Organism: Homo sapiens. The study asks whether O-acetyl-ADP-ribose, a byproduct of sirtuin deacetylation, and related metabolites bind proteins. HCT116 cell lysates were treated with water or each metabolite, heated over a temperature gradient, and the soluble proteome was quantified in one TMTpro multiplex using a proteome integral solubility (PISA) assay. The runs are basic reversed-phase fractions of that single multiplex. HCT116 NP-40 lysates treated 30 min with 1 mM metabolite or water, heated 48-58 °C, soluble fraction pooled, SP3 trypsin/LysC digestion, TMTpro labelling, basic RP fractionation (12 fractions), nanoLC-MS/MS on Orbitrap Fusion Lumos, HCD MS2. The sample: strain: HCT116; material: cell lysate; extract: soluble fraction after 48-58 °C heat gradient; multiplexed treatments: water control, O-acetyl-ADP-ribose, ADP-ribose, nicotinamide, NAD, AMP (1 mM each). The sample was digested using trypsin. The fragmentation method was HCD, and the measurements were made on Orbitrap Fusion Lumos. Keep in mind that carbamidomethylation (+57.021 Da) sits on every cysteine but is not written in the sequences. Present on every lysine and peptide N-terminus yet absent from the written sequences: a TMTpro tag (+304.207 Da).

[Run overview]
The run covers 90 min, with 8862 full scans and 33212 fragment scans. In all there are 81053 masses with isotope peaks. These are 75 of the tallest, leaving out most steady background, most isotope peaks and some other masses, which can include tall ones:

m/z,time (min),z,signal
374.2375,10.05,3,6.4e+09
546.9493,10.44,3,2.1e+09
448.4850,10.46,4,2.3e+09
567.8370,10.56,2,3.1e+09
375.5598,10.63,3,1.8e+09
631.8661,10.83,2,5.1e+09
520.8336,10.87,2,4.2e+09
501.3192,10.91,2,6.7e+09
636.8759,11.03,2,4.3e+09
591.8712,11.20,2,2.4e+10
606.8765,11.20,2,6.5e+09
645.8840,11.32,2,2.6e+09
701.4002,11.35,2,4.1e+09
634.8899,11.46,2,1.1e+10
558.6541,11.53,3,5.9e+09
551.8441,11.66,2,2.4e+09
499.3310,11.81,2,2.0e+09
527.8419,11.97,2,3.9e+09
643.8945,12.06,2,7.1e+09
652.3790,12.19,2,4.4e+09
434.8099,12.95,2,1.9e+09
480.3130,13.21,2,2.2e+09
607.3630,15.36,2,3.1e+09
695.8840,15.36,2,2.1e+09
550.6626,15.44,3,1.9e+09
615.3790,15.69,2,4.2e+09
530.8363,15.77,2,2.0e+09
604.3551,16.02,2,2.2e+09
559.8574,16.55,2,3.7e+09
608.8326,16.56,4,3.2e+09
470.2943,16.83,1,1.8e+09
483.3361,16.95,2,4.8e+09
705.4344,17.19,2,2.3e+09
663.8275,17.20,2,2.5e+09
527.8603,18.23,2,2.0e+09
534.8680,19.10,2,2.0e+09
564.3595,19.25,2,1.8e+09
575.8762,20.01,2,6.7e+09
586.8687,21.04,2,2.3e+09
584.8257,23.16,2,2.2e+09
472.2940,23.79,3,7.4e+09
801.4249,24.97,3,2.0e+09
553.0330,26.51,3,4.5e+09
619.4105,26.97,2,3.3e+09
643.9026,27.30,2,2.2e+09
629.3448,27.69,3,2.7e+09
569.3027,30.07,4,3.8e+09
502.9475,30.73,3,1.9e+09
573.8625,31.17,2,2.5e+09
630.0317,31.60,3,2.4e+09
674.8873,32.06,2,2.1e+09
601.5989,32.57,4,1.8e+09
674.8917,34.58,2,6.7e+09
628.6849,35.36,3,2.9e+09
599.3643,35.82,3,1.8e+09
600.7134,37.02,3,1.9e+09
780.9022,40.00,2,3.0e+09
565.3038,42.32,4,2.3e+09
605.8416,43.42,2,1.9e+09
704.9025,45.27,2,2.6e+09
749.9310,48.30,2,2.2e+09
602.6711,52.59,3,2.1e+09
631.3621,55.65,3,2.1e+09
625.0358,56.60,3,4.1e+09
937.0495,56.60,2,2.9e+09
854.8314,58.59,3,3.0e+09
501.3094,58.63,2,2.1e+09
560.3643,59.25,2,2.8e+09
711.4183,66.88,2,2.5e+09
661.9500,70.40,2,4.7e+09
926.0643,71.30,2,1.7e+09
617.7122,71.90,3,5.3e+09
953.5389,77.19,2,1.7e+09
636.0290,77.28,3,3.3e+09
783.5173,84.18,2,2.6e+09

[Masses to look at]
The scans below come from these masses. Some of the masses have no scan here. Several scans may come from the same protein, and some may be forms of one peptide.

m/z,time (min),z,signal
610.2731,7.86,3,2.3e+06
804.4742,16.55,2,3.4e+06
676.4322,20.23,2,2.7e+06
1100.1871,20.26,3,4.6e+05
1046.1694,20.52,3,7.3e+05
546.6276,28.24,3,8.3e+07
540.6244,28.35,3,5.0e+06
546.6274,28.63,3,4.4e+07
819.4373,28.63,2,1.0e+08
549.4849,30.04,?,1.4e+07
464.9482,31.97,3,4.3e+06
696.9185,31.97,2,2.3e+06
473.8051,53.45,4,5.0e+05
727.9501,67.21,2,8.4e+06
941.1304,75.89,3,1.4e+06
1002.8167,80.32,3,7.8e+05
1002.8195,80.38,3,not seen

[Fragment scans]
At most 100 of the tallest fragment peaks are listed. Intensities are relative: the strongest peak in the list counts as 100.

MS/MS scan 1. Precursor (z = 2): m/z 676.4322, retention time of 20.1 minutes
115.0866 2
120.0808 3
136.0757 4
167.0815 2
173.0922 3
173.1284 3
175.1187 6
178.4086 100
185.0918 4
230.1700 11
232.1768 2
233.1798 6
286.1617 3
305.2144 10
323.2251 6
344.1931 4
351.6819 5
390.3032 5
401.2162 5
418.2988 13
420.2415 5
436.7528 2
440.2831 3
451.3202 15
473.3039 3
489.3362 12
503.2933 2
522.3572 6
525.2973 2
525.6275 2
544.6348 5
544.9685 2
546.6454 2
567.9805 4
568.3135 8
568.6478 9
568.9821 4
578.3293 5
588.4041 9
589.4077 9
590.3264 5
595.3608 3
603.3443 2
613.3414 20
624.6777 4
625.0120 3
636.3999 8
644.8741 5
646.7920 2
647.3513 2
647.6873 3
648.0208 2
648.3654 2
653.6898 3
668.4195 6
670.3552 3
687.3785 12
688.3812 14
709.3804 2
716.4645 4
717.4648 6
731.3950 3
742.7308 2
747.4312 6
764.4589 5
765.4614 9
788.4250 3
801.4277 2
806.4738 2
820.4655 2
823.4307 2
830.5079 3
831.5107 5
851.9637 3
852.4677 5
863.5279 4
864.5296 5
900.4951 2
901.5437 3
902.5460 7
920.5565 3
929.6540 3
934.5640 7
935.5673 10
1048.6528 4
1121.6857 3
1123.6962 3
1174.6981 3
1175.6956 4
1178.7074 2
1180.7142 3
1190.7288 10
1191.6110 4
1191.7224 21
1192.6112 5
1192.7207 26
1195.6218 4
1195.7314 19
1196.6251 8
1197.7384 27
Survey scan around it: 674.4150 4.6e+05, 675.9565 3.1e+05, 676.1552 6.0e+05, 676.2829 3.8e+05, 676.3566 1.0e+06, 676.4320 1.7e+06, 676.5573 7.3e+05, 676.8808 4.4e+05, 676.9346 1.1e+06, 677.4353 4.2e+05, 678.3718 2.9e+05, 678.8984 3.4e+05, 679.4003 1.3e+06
Best match: LAVQNAK (confidence 99%)
Protein: 4-trimethylaminobutyraldehyde dehydrogenase (ALDH9A1, P49189) (or a close relative)
Peak assignments: 451.3202 y(1) | 522.3572 y(2) | 636.3999 y(3) | 764.4589 y(4) | 863.5279 y(5) | 934.5640 y(6) | 418.2988 b(1) | 489.3362 b(2) | 588.4041 b(3) | 716.4645 b(4) | 830.5079 b(5) | 901.5437 b(6) | 747.4312 y(4)-NH3 | 390.3032 a(1) | 305.2144 cleaved tag

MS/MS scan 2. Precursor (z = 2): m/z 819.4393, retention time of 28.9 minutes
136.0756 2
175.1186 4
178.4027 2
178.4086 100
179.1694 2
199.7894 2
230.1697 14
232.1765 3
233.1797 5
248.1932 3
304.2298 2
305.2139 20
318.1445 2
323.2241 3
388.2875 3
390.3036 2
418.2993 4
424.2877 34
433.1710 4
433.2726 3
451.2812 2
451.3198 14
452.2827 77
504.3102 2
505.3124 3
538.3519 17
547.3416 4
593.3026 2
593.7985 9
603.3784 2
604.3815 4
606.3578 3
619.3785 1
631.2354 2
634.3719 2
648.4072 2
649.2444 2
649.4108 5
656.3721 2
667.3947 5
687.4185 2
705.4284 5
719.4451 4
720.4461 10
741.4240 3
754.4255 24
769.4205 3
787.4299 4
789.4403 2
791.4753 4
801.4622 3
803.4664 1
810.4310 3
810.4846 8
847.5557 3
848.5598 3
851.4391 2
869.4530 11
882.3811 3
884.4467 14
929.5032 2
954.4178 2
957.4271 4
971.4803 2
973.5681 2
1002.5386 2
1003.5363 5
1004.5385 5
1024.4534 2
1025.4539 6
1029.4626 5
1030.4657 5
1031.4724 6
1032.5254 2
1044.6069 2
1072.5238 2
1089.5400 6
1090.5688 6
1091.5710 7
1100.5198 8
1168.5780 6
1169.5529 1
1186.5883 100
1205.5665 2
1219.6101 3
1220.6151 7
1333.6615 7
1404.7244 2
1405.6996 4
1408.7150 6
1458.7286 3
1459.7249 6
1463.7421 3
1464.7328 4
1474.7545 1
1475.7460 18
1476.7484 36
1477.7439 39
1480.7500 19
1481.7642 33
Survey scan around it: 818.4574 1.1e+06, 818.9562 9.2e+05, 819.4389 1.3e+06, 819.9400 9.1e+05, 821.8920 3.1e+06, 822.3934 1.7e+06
Best match: FPGYDSESK (confidence 99%)
Protein: Large ribosomal subunit protein uL18 (RPL5, P46777)
Peak assignments: 451.3198 y(1) | 538.3519 y(2) | 667.3947 y(3) | 754.4255 y(4) | 869.4530 y(5) | 1032.5254 y(6) | 1089.5400 y(7) | 1186.5883 y(8) | 593.7985 y(8)^2+ | 452.2827 b(1) | 606.3578 b(3) | 769.4205 b(4) | 884.4467 b(5) | 971.4803 b(6) | 1100.5198 b(7) | 851.4391 y(5)-H2O | 1168.5780 y(8)-H2O | 1169.5529 b(8)-H2O | 424.2877 a(1) | 741.4240 a(4) | 1072.5238 a(7) | 810.4310 precursor-H2O^2+ | 318.1445 PGY internal | 433.1710 PGYD internal | 649.2444 PGYDSE internal | 136.0756 Y immonium | 305.2139 cleaved tag

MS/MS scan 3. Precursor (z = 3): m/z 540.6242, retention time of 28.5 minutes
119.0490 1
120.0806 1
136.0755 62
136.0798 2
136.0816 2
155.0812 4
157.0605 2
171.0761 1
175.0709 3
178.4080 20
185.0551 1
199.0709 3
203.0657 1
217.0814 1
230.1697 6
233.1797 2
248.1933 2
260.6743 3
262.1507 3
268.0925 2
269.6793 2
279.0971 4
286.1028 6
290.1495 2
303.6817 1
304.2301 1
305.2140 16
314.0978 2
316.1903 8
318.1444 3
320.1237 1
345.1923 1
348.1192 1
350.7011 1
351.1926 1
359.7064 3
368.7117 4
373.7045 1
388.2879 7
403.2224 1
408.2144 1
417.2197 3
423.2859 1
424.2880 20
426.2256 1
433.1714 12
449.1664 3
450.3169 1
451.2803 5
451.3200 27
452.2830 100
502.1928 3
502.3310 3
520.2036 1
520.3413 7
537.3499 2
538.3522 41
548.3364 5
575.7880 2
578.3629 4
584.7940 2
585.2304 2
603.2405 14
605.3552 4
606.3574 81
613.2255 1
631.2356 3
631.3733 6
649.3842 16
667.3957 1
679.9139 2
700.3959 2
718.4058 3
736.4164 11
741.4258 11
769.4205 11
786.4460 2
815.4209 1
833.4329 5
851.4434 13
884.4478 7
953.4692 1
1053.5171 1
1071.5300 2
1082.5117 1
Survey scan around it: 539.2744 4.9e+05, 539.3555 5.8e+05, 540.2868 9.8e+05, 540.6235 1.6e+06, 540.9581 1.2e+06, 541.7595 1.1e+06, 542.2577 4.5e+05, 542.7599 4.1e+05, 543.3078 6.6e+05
Compared with scan 2, this peptide measures about 18.01 Da lighter. The peaks in common include scan 2's b(1), b(3), b(4), b(5), y(1) and y(2). Moved by the same mass: scan 2's b(7) to 1082.5117, y(3) to 649.3842, y(4) to 736.4164, y(5) to 851.4434, y(7) to 1071.5300.
Best match: FPGYDSE(-18.01)SK (confidence 70%) or FPGYDS(-18.01)ESK (confidence 15%) or FPGYDSES(-18.01)K (confidence 5%)
The fragments leave the site open.
Protein: Large ribosomal subunit protein uL18 (RPL5, P46777)
Peak assignments under the best match: 451.3200 y(1) | 538.3522 y(2) | 269.6793 y(2)^2+ | 649.3842 y(3) | 736.4164 y(4) | 368.7117 y(4)^2+ | 851.4434 y(5) | 426.2256 y(5)^2+ | 1071.5300 y(7) | 584.7940 y(8)^2+ | 452.2830 b(1) | 606.3574 b(3) | 769.4205 b(4) | 884.4478 b(5) | 1082.5117 b(7) | 520.3413 y(2)-H2O | 260.6743 y(2)-H2O^2+ | 631.3733 y(3)-H2O | 316.1903 y(3)-H2O^2+ | 718.4058 y(4)-H2O | 359.7064 y(4)-H2O^2+ | 833.4329 y(5)-H2O | 417.2197 y(5)-H2O^2+ | 1053.5171 y(7)-H2O | 575.7880 y(8)-H2O^2+ | 953.4692 b(6)-H2O | 424.2880 a(1) | 578.3629 a(3) | 741.4258 a(4) | 155.0812 PG internal | 171.0761 SE(-18.01)-CO internal | 175.0709 DS-CO internal | 185.0551 DS-H2O internal | 199.0709 SE(-18.01) internal | 203.0657 DS internal | 268.0925 SE(-18.01)S-H2O internal | 279.0971 YD internal | 286.1028 SE(-18.01)S internal | 314.0978 DSE(-18.01) internal | 318.1444 PGY internal | 433.1714 PGYD internal | 520.2036 PGYDS internal | 631.2356 PGYDSE(-18.01) internal | 120.0806 F immonium | 136.0755 Y immonium | 305.2140 cleaved tag

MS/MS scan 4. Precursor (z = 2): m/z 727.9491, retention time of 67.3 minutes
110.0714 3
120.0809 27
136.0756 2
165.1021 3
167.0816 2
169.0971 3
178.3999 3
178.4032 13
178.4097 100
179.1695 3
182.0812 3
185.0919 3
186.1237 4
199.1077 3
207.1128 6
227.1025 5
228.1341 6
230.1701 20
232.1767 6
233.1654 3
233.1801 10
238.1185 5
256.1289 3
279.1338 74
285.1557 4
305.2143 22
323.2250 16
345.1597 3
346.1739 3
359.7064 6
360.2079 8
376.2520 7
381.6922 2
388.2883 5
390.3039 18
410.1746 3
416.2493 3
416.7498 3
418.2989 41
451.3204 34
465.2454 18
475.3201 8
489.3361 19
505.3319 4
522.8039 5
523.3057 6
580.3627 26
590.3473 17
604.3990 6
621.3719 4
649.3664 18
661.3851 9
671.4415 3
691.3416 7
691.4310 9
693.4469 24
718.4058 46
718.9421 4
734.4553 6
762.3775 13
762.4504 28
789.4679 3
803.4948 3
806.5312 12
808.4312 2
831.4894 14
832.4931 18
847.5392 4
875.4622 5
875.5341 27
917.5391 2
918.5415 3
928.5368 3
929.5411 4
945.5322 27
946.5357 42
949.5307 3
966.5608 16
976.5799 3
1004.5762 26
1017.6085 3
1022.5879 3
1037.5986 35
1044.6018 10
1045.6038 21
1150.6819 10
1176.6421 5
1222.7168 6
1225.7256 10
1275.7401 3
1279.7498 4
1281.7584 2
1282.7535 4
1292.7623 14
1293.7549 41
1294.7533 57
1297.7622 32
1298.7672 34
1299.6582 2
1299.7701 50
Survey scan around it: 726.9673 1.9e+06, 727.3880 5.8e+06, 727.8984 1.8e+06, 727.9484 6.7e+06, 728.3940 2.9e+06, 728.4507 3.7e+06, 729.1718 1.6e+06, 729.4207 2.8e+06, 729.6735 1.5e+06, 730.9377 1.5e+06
Best match: IACLLEK (confidence 99%)
Protein: Oncostatin-M-specific receptor subunit beta (OSMR, Q99650)
Peak assignments: 451.3204 y(1) | 580.3627 y(2) | 693.4469 y(3) | 806.5312 y(4) | 966.5608 y(5) | 1037.5986 y(6) | 418.2989 b(1) | 489.3361 b(2) | 649.3664 b(3) | 762.4504 b(4) | 875.5341 b(5) | 1004.5762 b(6) | 949.5307 y(5)-NH3 | 390.3039 a(1) | 621.3719 a(3) | 734.4553 a(4) | 847.5392 a(5) | 976.5799 a(6) | 718.9421 precursor-H2O^2+ | 345.1597 ACL internal | 305.2143 cleaved tag

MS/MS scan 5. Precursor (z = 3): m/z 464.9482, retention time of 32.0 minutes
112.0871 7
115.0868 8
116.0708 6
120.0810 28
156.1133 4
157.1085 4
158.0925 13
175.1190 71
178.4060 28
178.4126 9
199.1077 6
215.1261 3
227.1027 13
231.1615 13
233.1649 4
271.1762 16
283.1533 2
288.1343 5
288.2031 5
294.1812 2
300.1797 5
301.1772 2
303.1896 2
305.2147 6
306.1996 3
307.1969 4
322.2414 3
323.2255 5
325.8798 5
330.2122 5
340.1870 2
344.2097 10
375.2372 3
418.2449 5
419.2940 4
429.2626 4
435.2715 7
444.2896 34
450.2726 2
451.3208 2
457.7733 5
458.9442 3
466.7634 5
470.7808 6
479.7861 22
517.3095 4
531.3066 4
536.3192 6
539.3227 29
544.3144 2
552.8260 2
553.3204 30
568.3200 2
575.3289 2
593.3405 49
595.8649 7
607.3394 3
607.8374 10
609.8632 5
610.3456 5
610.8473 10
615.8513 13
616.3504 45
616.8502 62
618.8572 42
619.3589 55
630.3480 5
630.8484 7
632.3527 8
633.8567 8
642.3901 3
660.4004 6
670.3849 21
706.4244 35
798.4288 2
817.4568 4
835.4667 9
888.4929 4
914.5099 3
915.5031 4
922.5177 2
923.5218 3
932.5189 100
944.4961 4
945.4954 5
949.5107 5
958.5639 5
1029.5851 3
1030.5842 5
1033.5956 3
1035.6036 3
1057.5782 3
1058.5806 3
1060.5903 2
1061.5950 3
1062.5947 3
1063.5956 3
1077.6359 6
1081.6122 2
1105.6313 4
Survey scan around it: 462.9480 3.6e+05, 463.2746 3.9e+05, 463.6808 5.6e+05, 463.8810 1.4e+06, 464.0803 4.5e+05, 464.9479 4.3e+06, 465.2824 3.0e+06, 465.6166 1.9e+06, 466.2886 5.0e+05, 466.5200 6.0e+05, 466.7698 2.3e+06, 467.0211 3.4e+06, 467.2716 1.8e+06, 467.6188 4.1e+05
Best match: RPEIGTFLR (confidence 99%)
Protein: Transmembrane protein 245 (TMEM245, Q9H330)
Peak assignments: 175.1190 y(1) | 288.2031 y(2) | 435.2715 y(3) | 536.3192 y(4) | 593.3405 y(5) | 706.4244 y(6) | 835.4667 y(7) | 932.5189 y(8) | 466.7634 y(8)^2+ | 231.1615 b(1)^2+ | 344.2097 b(3)^2+ | 429.2626 b(5)^2+ | 958.5639 b(6) | 479.7861 b(6)^2+ | 1105.6313 b(7) | 553.3204 b(7)^2+ | 609.8632 b(8)^2+ | 157.1085 y(1)-H2O | 158.0925 y(1)-NH3 | 271.1762 y(2)-NH3 | 575.3289 y(5)-H2O | 817.4568 y(7)-H2O | 914.5099 y(8)-H2O | 670.3849 b(3)-NH3 | 470.7808 b(6)-H2O^2+ | 544.3144 b(7)-H2O^2+ | 1077.6359 a(7) | 458.9442 precursor-H2O^3+ | 199.1077 PE-CO internal | 227.1027 PE internal | 340.1870 PEI internal | 112.0871 R-NH3 immonium | 120.0810 F immonium | 305.2147 cleaved tag

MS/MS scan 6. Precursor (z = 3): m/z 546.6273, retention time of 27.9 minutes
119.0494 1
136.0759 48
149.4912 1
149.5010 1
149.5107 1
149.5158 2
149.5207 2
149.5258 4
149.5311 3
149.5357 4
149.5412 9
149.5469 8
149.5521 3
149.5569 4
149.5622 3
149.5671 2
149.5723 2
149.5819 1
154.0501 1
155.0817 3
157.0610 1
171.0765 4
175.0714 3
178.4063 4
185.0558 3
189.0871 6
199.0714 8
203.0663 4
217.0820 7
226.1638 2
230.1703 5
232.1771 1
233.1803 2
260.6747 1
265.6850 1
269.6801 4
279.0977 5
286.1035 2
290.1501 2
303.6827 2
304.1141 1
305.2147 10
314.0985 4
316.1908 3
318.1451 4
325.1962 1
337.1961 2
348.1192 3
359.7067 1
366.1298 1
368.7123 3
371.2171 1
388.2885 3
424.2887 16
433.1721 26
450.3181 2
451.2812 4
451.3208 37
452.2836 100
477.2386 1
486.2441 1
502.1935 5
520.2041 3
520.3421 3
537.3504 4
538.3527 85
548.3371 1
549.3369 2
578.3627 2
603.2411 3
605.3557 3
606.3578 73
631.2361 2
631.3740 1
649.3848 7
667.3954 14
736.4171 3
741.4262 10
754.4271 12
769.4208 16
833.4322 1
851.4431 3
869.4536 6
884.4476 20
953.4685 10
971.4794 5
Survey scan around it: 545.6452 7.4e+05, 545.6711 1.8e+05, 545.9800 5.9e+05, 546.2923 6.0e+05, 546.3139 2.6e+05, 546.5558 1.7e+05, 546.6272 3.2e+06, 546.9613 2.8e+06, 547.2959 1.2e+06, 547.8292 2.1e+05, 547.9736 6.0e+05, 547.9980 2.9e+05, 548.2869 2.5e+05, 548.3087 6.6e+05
Same neutral mass as scan 2, at another charge. The peaks in common include that scan's b(4), b(5), b(6), y(1), y(2), y(3), y(4) and y(5).
Best match: FPGYDSESK (confidence 99%)
Protein: Large ribosomal subunit protein uL18 (RPL5, P46777)
Peak assignments: 451.3208 y(1) | 226.1638 y(1)^2+ | 538.3527 y(2) | 269.6801 y(2)^2+ | 667.3954 y(3) | 754.4271 y(4) | 869.4536 y(5) | 452.2836 b(1) | 549.3369 b(2) | 606.3578 b(3) | 769.4208 b(4) | 884.4476 b(5) | 971.4794 b(6) | 520.3421 y(2)-H2O | 260.6747 y(2)-H2O^2+ | 649.3848 y(3)-H2O | 325.1962 y(3)-H2O^2+ | 736.4171 y(4)-H2O | 368.7123 y(4)-H2O^2+ | 851.4431 y(5)-H2O | 953.4685 b(6)-H2O | 424.2887 a(1) | 578.3627 a(3) | 741.4262 a(4) | 155.0817 PG internal | 175.0714 DS-CO internal | 185.0558 DS-H2O internal | 189.0871 SE-CO internal | 199.0714 SE-H2O internal | 203.0663 DS internal | 217.0820 SE internal | 279.0977 YD internal | 286.1035 SES-H2O internal | 304.1141 SES internal | 318.1451 PGY internal | 348.1192 YDS-H2O internal | 366.1298 YDS internal | 433.1721 PGYD internal | 520.2041 PGYDS internal | 136.0759 Y immonium | 305.2147 cleaved tag

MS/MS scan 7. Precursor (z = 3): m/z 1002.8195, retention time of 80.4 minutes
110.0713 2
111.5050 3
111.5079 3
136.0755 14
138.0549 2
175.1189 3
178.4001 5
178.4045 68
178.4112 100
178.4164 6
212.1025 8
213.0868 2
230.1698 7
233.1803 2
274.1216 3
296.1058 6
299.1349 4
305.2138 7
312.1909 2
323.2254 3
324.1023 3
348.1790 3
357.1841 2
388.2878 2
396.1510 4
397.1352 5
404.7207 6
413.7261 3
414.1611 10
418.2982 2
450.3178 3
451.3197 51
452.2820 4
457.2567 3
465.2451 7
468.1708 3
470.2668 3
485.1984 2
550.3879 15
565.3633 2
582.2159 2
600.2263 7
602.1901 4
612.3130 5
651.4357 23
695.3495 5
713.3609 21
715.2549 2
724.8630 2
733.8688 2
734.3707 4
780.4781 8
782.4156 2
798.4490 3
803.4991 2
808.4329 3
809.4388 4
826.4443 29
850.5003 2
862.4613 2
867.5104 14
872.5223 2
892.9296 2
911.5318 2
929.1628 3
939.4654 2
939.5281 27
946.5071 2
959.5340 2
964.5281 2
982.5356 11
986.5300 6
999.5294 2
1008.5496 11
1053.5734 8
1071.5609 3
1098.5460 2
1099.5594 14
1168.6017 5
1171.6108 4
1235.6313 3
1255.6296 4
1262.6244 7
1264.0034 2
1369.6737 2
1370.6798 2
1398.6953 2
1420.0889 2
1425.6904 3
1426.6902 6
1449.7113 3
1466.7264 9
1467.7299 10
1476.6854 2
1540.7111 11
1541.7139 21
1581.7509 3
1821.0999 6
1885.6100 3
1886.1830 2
Best match: CFTLLCYYDPNSDADSETVK (confidence 99%)
Protein: HAUS augmin-like complex subunit 4 (HAUS4, Q9H6D7)
Peak assignments: 451.3197 y(1) | 550.3879 y(2) | 651.4357 y(3) | 780.4781 y(4) | 867.5104 y(5) | 982.5356 y(6) | 1053.5734 y(7) | 1168.6017 y(8) | 1255.6296 y(9) | 1369.6737 y(10) | 1466.7264 y(11) | 733.8688 y(11)^2+ | 1581.7509 y(12) | 465.2451 b(1) | 612.3130 b(2) | 713.3609 b(3) | 826.4443 b(4) | 939.5281 b(5) | 1099.5594 b(6) | 1262.6244 b(7) | 1425.6904 b(8) | 1540.7111 b(9) | 964.5281 y(6)-H2O | 1449.7113 y(11)-NH3 | 724.8630 y(11)-H2O^2+ | 695.3495 b(3)-H2O | 808.4329 b(4)-H2O | 798.4490 a(4) | 911.5318 a(5) | 1071.5609 a(6) | 212.1025 PN internal | 213.0868 DP internal | 274.1216 LC internal | 296.1058 CY-CO internal | 299.1349 PNS internal | 324.1023 CY internal | 414.1611 DPNS internal | 485.1984 PNSDA internal | 600.2263 PNSDAD internal | 602.1901 CYYD internal | 136.0755 Y immonium | 305.2138 cleaved tag | 1370.6798 y(10) isotope | 1467.7299 y(11) isotope

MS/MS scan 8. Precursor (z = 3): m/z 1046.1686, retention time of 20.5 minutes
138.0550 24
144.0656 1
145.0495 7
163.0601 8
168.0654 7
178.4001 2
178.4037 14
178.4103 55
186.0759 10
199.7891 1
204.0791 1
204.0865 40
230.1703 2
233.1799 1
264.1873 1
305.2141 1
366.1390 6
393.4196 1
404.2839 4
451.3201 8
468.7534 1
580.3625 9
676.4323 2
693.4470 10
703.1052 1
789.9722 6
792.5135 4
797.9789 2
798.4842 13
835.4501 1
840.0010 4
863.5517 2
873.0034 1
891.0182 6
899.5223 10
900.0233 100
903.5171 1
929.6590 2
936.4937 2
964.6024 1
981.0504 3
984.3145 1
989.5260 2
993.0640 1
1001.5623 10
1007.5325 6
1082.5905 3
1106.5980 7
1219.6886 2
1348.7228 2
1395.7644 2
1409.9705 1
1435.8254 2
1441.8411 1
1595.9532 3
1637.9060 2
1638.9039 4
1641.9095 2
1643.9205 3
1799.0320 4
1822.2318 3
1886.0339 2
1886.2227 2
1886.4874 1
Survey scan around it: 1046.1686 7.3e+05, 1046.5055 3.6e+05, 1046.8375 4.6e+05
Best match: VN(+1540.53)NTAVIEK (confidence 90%)
Protein: Transmembrane protein 245 (TMEM245, Q9H330)
Peak assignments: 451.3201 y(1) | 580.3625 y(2) | 693.4470 y(3) | 792.5135 y(4) | 863.5517 y(5) | 964.6024 y(6) | 404.2839 b(1) | 903.5171 b(6) | 138.0550 HexNAc fragment | 144.0656 HexNAc fragment | 168.0654 HexNAc-2H2O | 186.0759 HexNAc-H2O | 204.0865 HexNAc | 366.1390 HexHexNAc | 798.4842 Y0^2+ | 900.0233 Y1^2+ | 1001.5623 Y2^2+ | 1082.5905 Y3^2+ | 1595.9532 Y0 | 1799.0320 Y1 | 305.2141 cleaved tag

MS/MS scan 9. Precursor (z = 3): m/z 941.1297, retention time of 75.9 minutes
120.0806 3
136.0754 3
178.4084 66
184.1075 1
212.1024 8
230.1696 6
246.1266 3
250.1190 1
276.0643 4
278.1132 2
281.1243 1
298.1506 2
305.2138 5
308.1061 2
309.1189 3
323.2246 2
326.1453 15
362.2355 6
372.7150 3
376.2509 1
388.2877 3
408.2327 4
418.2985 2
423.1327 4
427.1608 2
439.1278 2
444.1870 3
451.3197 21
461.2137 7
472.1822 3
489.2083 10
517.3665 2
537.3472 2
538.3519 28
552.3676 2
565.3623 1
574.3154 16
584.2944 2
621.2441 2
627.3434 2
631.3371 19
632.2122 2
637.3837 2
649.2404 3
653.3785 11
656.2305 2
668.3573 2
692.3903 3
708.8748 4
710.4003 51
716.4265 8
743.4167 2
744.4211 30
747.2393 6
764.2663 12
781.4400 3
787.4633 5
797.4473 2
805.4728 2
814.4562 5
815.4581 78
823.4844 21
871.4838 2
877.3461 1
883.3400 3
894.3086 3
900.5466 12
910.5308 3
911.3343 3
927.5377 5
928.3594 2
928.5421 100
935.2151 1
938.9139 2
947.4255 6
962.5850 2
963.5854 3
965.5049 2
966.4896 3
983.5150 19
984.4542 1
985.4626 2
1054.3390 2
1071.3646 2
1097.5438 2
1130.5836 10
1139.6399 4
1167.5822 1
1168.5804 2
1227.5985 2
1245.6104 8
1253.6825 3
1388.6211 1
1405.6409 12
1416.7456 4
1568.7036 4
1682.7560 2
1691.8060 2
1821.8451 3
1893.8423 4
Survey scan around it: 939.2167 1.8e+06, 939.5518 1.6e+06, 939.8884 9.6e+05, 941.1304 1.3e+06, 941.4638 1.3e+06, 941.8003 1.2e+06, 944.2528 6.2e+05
Best match: GPDGLALPNNYCDFCLGDSK (confidence 99%)
Protein: Zinc finger protein ubi-d4 (DPF2, Q92785)
Peak assignments: 451.3197 y(1) | 538.3519 y(2) | 653.3785 y(3) | 710.4003 y(4) | 823.4844 y(5) | 983.5150 y(6) | 1130.5836 y(7) | 1245.6104 y(8) | 1405.6409 y(9) | 1568.7036 y(10) | 1682.7560 y(11) | 1893.8423 y(13) | 947.4255 y(13)^2+ | 362.2355 b(1) | 574.3154 b(3) | 631.3371 b(4) | 744.4211 b(5) | 815.4581 b(6) | 928.5421 b(7) | 1139.6399 b(9) | 1253.6825 b(10) | 1416.7456 b(11) | 1691.8060 b(13) | 692.3903 y(4)-H2O | 805.4728 y(5)-H2O | 965.5049 y(6)-H2O | 966.4896 y(6)-NH3 | 1227.5985 y(8)-H2O | 1388.6211 y(9)-NH3 | 938.9139 y(13)-NH3^2+ | 797.4473 b(6)-H2O | 910.5308 b(7)-H2O | 1821.8451 b(14)-NH3 | 716.4265 a(5) | 787.4633 a(6) | 900.5466 a(7) | 184.1075 PN-CO internal | 212.1024 PN internal | 250.1190 NY-CO internal | 276.0643 CD internal | 278.1132 NY internal | 308.1061 FC internal | 326.1453 PNN internal | 423.1327 CDF internal | 439.1278 YCD internal | 489.2083 PNNY internal | 649.2404 PNNYC internal | 764.2663 PNNYCD internal | 120.0806 F immonium | 136.0754 Y immonium | 305.2138 cleaved tag

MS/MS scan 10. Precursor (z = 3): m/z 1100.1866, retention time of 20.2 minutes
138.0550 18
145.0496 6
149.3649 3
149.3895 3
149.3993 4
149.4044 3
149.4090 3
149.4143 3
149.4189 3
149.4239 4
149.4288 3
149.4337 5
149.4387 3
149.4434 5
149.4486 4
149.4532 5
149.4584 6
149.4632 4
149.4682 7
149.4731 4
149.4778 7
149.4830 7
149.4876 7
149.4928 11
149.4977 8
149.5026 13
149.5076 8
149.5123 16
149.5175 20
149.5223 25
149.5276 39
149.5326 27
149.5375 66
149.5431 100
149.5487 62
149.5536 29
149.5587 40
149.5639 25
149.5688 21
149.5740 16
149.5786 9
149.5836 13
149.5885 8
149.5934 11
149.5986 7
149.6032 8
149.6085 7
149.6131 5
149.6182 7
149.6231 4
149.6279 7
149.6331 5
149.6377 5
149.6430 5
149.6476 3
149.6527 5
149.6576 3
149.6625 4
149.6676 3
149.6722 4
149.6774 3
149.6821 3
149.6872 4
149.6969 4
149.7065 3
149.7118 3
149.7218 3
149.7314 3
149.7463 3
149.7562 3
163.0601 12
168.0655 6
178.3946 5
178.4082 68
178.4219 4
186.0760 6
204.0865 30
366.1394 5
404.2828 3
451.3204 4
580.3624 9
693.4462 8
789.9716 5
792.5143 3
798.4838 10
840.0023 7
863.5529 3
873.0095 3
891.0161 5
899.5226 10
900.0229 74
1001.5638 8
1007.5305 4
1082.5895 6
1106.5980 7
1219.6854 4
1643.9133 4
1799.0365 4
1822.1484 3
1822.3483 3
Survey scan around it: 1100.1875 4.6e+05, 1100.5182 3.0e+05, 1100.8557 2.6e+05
Best match: VN(+1702.58)NTAVIEK (confidence 90%)
Protein: Transmembrane protein 245 (TMEM245, Q9H330)
Peak assignments: 451.3204 y(1) | 580.3624 y(2) | 693.4462 y(3) | 792.5143 y(4) | 863.5529 y(5) | 404.2828 b(1) | 138.0550 HexNAc fragment | 168.0655 HexNAc-2H2O | 186.0760 HexNAc-H2O | 204.0865 HexNAc | 366.1394 HexHexNAc | 798.4838 Y0^2+ | 900.0229 Y1^2+ | 1001.5638 Y2^2+ | 1082.5895 Y3^2+ | 1799.0365 Y1

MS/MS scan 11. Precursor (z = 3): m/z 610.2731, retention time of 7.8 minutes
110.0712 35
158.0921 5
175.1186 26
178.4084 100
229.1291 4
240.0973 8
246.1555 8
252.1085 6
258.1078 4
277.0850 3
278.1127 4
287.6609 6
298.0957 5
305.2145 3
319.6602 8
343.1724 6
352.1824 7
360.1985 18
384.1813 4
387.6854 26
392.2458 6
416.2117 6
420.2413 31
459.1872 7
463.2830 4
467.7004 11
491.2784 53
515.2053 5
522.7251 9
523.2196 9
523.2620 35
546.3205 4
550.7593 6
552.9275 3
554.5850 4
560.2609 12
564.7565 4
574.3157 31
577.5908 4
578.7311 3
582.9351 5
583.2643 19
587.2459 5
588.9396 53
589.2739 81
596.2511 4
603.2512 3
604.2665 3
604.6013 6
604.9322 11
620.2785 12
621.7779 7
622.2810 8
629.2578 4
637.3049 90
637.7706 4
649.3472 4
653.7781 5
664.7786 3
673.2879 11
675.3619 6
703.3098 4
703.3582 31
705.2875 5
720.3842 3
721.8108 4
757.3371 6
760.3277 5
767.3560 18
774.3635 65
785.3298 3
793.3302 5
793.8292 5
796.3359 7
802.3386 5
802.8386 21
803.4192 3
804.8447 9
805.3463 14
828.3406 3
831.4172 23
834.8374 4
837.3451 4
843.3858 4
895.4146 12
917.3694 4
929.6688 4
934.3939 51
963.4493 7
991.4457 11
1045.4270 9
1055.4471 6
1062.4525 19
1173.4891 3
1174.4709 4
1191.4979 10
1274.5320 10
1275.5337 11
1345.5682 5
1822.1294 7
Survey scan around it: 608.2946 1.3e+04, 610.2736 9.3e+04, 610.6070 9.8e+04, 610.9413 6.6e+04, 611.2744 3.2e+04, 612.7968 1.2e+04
Best match: DAM(+15.99)EQCHNYNAR (confidence 99%)
Protein: Zinc finger protein ubi-d4 (DPF2, Q92785)
Peak assignments: 175.1186 y(1) | 246.1555 y(2) | 360.1985 y(3) | 523.2620 y(4) | 637.3049 y(5) | 774.3635 y(6) | 387.6854 y(6)^2+ | 934.3939 y(7) | 467.7004 y(7)^2+ | 1062.4525 y(8) | 1191.4979 y(9) | 596.2511 y(9)^2+ | 705.2875 y(11)^2+ | 420.2413 b(1) | 491.2784 b(2) | 767.3560 b(4) | 895.4146 b(5) | 1055.4471 b(6) | 653.7781 b(8)^2+ | 158.0921 y(1)-NH3 | 229.1291 y(2)-NH3 | 343.1724 y(3)-NH3 | 620.2785 y(5)-NH3 | 757.3371 y(6)-NH3 | 917.3694 y(7)-NH3 | 459.1872 y(7)-NH3^2+ | 1045.4270 y(8)-NH3 | 523.2196 y(8)-NH3^2+ | 1173.4891 y(9)-H2O | 587.2459 y(9)-H2O^2+ | 1274.5320 y(10)-CH4SO | 1345.5682 y(11)-CH4SO | 673.2879 y(11)-CH4SO^2+ | 574.3157 b(3)-CH4SO | 703.3582 b(4)-CH4SO | 831.4172 b(5)-CH4SO | 991.4457 b(6)-CH4SO | 392.2458 a(1) | 463.2830 a(2) | 588.9396 precursor-CH4SO^3+ | 604.2665 precursor-H2O^3+ | 604.6013 precursor-NH3^3+ | 240.0973 EQ-H2O internal | 252.1085 HN internal | 258.1078 EQ internal | 277.0850 M(+15.99)E internal | 278.1127 NY internal | 298.0957 CH internal | 110.0712 H immonium | 305.2145 cleaved tag | 589.2739 precursor-CH4SO^3+ isotope | 604.9322 precursor-NH3^3+ isotope | 1275.5337 y(10)-CH4SO isotope

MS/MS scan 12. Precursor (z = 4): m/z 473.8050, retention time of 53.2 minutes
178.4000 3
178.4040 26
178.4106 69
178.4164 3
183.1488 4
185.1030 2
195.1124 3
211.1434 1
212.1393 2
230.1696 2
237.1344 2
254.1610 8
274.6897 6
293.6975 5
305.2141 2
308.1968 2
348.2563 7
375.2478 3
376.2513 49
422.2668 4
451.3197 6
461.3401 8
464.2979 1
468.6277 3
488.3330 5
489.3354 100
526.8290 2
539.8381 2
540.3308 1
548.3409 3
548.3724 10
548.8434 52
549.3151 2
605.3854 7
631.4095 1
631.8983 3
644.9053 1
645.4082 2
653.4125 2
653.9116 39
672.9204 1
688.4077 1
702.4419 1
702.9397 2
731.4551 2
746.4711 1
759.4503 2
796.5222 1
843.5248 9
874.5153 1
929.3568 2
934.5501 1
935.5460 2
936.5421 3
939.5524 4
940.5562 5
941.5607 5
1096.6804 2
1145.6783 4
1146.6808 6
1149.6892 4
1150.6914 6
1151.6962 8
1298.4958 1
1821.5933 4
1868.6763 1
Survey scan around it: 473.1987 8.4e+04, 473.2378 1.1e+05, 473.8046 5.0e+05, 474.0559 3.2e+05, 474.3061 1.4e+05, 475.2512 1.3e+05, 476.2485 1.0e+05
Best match: ALPPLPRPPTPK (confidence 99%)
Protein: NAD-dependent protein deacylase sirtuin-6 (SIRT6, Q8N6T7)
Peak assignments: 451.3197 y(1) | 548.3724 y(2) | 274.6897 y(2)^2+ | 746.4711 y(4) | 843.5248 y(5) | 422.2668 y(5)^2+ | 1096.6804 y(7) | 548.8434 y(7)^2+ | 605.3854 y(8)^2+ | 653.9116 y(9)^2+ | 702.4419 y(10)^2+ | 468.6277 y(10)^3+ | 376.2513 b(1) | 489.3354 b(2) | 796.5222 b(5) | 672.9204 b(10)^2+ | 631.4095 y(3)-H2O | 539.8381 y(7)-H2O^2+ | 540.3308 y(7)-NH3^2+ | 644.9053 y(9)-H2O^2+ | 348.2563 a(1) | 461.3401 a(2) | 183.1488 LP-CO internal | 195.1124 PP internal | 211.1434 LP internal | 254.1610 PR internal | 308.1968 LPP internal | 464.2979 PLPR internal | 549.3151 PRPPT internal | 305.2141 cleaved tag | 645.4082 y(9)-H2O^2+ isotope | 702.9397 y(10)^2+ isotope

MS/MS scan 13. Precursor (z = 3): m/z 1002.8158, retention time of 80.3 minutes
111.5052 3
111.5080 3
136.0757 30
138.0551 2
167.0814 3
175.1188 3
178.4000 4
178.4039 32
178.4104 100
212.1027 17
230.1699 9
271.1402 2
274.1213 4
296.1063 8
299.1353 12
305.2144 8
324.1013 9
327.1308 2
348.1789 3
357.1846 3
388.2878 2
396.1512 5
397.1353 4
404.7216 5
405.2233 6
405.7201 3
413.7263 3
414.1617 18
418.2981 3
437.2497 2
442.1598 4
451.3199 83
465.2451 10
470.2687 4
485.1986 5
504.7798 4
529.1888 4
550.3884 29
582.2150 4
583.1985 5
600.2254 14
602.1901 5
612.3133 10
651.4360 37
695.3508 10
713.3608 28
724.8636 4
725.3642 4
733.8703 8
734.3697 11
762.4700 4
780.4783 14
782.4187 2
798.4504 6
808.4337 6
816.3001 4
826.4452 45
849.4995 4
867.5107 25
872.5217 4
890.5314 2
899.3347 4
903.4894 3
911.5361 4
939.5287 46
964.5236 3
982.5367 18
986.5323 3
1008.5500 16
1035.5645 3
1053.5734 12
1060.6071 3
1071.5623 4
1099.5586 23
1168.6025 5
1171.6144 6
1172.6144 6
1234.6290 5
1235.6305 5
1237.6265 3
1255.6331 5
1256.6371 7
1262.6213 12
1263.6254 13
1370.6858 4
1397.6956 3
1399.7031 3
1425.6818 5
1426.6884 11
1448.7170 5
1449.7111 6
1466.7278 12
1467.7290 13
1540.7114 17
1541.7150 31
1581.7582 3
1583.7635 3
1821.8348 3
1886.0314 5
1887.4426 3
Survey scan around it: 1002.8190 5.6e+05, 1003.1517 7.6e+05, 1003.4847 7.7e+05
The same precursor as scan 7 and at about the same time. Shared peaks include scan 7's y(5), y(6), y(7), y(8), y(9), y(11), y(11)^2+ and y(12).
Best match: CFTLLCYYDPNSDADSETVK (confidence 99%)
Protein: HAUS augmin-like complex subunit 4 (HAUS4, Q9H6D7)
Peak assignments: 451.3199 y(1) | 550.3884 y(2) | 651.4360 y(3) | 780.4783 y(4) | 867.5107 y(5) | 982.5367 y(6) | 1053.5734 y(7) | 1168.6025 y(8) | 1255.6331 y(9) | 1466.7278 y(11) | 733.8703 y(11)^2+ | 1581.7582 y(12) | 465.2451 b(1) | 612.3133 b(2) | 713.3608 b(3) | 826.4452 b(4) | 939.5287 b(5) | 1099.5586 b(6) | 1262.6213 b(7) | 1425.6818 b(8) | 1540.7114 b(9) | 762.4700 y(4)-H2O | 849.4995 y(5)-H2O | 964.5236 y(6)-H2O | 1035.5645 y(7)-H2O | 1237.6265 y(9)-H2O | 1448.7170 y(11)-H2O | 1449.7111 y(11)-NH3 | 724.8636 y(11)-H2O^2+ | 695.3508 b(3)-H2O | 808.4337 b(4)-H2O | 437.2497 a(1) | 798.4504 a(4) | 911.5361 a(5) | 1071.5623 a(6) | 1234.6290 a(7) | 1397.6956 a(8) | 212.1027 PN internal | 274.1213 LC internal | 296.1063 CY-CO internal | 299.1353 PNS internal | 324.1013 CY internal | 327.1308 DPN internal | 414.1617 DPNS internal | 442.1598 YYD internal | 485.1986 PNSDA internal | 600.2254 PNSDAD internal | 602.1901 CYYD internal | 136.0757 Y immonium | 305.2144 cleaved tag | 725.3642 y(11)-H2O^2+ isotope | 734.3697 y(11)^2+ isotope | 1235.6305 a(7) isotope | 1256.6371 y(9) isotope | 1263.6254 b(7) isotope | 1467.7290 y(11) isotope

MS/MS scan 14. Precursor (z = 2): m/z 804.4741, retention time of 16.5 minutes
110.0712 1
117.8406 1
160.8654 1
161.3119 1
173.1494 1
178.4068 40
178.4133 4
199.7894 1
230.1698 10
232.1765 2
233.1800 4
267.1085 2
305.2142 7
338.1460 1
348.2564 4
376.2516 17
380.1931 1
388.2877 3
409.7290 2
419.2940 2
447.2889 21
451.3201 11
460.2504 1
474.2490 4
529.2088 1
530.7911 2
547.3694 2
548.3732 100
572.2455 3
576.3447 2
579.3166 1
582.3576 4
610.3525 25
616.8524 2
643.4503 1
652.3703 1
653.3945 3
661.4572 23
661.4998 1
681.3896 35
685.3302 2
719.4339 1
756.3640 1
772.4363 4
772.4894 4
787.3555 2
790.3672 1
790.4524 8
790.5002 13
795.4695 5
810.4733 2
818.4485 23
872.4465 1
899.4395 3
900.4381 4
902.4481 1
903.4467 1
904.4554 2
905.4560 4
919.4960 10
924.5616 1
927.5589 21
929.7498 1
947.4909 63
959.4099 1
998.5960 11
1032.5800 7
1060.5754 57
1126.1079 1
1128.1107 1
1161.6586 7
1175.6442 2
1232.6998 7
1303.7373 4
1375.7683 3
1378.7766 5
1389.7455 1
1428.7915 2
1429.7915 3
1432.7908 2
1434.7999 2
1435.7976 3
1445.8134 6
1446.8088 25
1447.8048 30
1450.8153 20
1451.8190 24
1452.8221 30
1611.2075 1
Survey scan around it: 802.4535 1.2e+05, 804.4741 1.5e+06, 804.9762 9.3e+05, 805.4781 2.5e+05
Best match: AAYAHELPK (confidence 99%)
Protein: Large ribosomal subunit protein uL18 (RPL5, P46777)
Peak assignments: 451.3201 y(1) | 548.3732 y(2) | 661.4572 y(3) | 790.5002 y(4) | 927.5589 y(5) | 998.5960 y(6) | 1161.6586 y(7) | 1232.6998 y(8) | 616.8524 y(8)^2+ | 376.2516 b(1) | 447.2889 b(2) | 610.3525 b(3) | 681.3896 b(4) | 818.4485 b(5) | 409.7290 b(5)^2+ | 947.4909 b(6) | 474.2490 b(6)^2+ | 1060.5754 b(7) | 530.7911 b(7)^2+ | 579.3166 b(8)^2+ | 643.4503 y(3)-H2O | 772.4894 y(4)-H2O | 348.2564 a(1) | 419.2940 a(2) | 582.3576 a(3) | 653.3945 a(4) | 790.4524 a(5) | 919.4960 a(6) | 1032.5800 a(7) | 795.4695 precursor-H2O^2+ | 267.1085 HE internal | 338.1460 AHE internal | 380.1931 HEL internal | 110.0712 H immonium | 305.2142 cleaved tag

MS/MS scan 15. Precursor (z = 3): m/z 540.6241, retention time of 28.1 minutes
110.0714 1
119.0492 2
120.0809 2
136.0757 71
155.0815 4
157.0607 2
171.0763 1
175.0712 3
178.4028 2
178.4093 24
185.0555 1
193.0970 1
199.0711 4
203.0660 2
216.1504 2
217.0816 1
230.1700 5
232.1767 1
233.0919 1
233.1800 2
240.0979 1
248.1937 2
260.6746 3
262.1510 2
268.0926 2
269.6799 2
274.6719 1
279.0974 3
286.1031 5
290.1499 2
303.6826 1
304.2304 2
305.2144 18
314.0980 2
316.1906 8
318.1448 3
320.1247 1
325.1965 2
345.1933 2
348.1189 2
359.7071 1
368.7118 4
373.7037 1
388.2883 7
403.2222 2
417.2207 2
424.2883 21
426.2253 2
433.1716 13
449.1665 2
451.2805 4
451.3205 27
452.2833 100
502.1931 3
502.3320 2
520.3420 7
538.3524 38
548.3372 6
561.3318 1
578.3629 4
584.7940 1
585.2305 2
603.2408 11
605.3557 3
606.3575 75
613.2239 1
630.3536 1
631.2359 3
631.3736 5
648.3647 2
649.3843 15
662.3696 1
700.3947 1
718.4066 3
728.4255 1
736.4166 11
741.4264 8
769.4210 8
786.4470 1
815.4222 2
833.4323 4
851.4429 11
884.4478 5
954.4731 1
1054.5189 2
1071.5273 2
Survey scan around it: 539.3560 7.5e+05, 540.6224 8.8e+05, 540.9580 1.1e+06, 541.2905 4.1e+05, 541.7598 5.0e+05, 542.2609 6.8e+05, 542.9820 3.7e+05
Relative to scan 6, this peptide measures about 18.01 Da lighter. Shared peaks include scan 6's b(1), b(3), b(4), b(5), y(1), y(2) and y(2)^2+. Shifted by that mass: scan 6's y(3) to 649.3843, y(4) to 736.4166, y(5) to 851.4429.
Best match: FPGYDSE(-18.01)SK (confidence 85%) or FPGYDSES(-18.01)K (confidence 5%)
The fragments leave the site open.
Protein: Large ribosomal subunit protein uL18 (RPL5, P46777)
Peak assignments under the best match: 451.3205 y(1) | 538.3524 y(2) | 269.6799 y(2)^2+ | 649.3843 y(3) | 325.1965 y(3)^2+ | 736.4166 y(4) | 368.7118 y(4)^2+ | 851.4429 y(5) | 426.2253 y(5)^2+ | 1071.5273 y(7) | 584.7940 y(8)^2+ | 452.2833 b(1) | 606.3575 b(3) | 769.4210 b(4) | 884.4478 b(5) | 520.3420 y(2)-H2O | 260.6746 y(2)-H2O^2+ | 631.3736 y(3)-H2O | 316.1906 y(3)-H2O^2+ | 718.4066 y(4)-H2O | 359.7071 y(4)-H2O^2+ | 833.4323 y(5)-H2O | 417.2207 y(5)-H2O^2+ | 424.2883 a(1) | 578.3629 a(3) | 741.4264 a(4) | 155.0815 PG internal | 171.0763 SE(-18.01)-CO internal | 175.0712 DS-CO internal | 185.0555 DS-H2O internal | 199.0711 SE(-18.01) internal | 203.0660 DS internal | 268.0926 SE(-18.01)S-H2O internal | 279.0974 YD internal | 286.1031 SE(-18.01)S internal | 314.0980 DSE(-18.01) internal | 318.1448 PGY internal | 433.1716 PGYD internal | 631.2359 PGYDSE(-18.01) internal | 120.0809 F immonium | 136.0757 Y immonium | 305.2144 cleaved tag

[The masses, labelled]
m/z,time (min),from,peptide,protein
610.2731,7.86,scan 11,DAM(+15.99)EQCHNYNAR,DPF2
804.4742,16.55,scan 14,AAYAHELPK,RPL5
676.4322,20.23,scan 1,LAVQNAK,ALDH9A1 (or a close relative)
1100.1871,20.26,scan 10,VN(+1702.58)NTAVIEK,TMEM245
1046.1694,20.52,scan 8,VN(+1540.53)NTAVIEK,TMEM245
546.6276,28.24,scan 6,FPGYDSESK,RPL5
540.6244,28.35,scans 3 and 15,FPGYDSE(-18.01)SK (site uncertain),RPL5
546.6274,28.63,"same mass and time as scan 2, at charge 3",FPGYDSESK,RPL5
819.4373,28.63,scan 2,FPGYDSESK,RPL5
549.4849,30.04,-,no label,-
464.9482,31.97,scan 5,RPEIGTFLR,TMEM245
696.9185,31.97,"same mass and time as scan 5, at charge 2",RPEIGTFLR,TMEM245
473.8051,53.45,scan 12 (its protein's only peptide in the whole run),ALPPLPRPPTPK,SIRT6 (rests on one peptide)
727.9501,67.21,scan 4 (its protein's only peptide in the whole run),IACLLEK,OSMR (rests on one peptide)
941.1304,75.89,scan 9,GPDGLALPNNYCDFCLGDSK,DPF2
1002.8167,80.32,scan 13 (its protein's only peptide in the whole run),CFTLLCYYDPNSDADSETVK,HAUS4 (rests on one peptide)
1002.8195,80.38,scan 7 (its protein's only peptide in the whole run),CFTLLCYYDPNSDADSETVK,HAUS4 (rests on one peptide)

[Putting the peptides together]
- Scans 2, 3, 6, 14 and 15: 2 peptides of Large ribosomal subunit protein uL18 (RPL5, P46777). These scans cover residues 77-85 and 180-188 of its 297 residues.
- Scans 5, 8 and 10: 2 peptides of Transmembrane protein 245 (TMEM245, Q9H330). These scans cover residues 339-347 and 550-558 of its 879 residues.
- Scans 9 and 11: 2 peptides of Zinc finger protein ubi-d4 (DPF2, Q92785). These scans cover residues 19-30 and 262-281 of its 391 residues.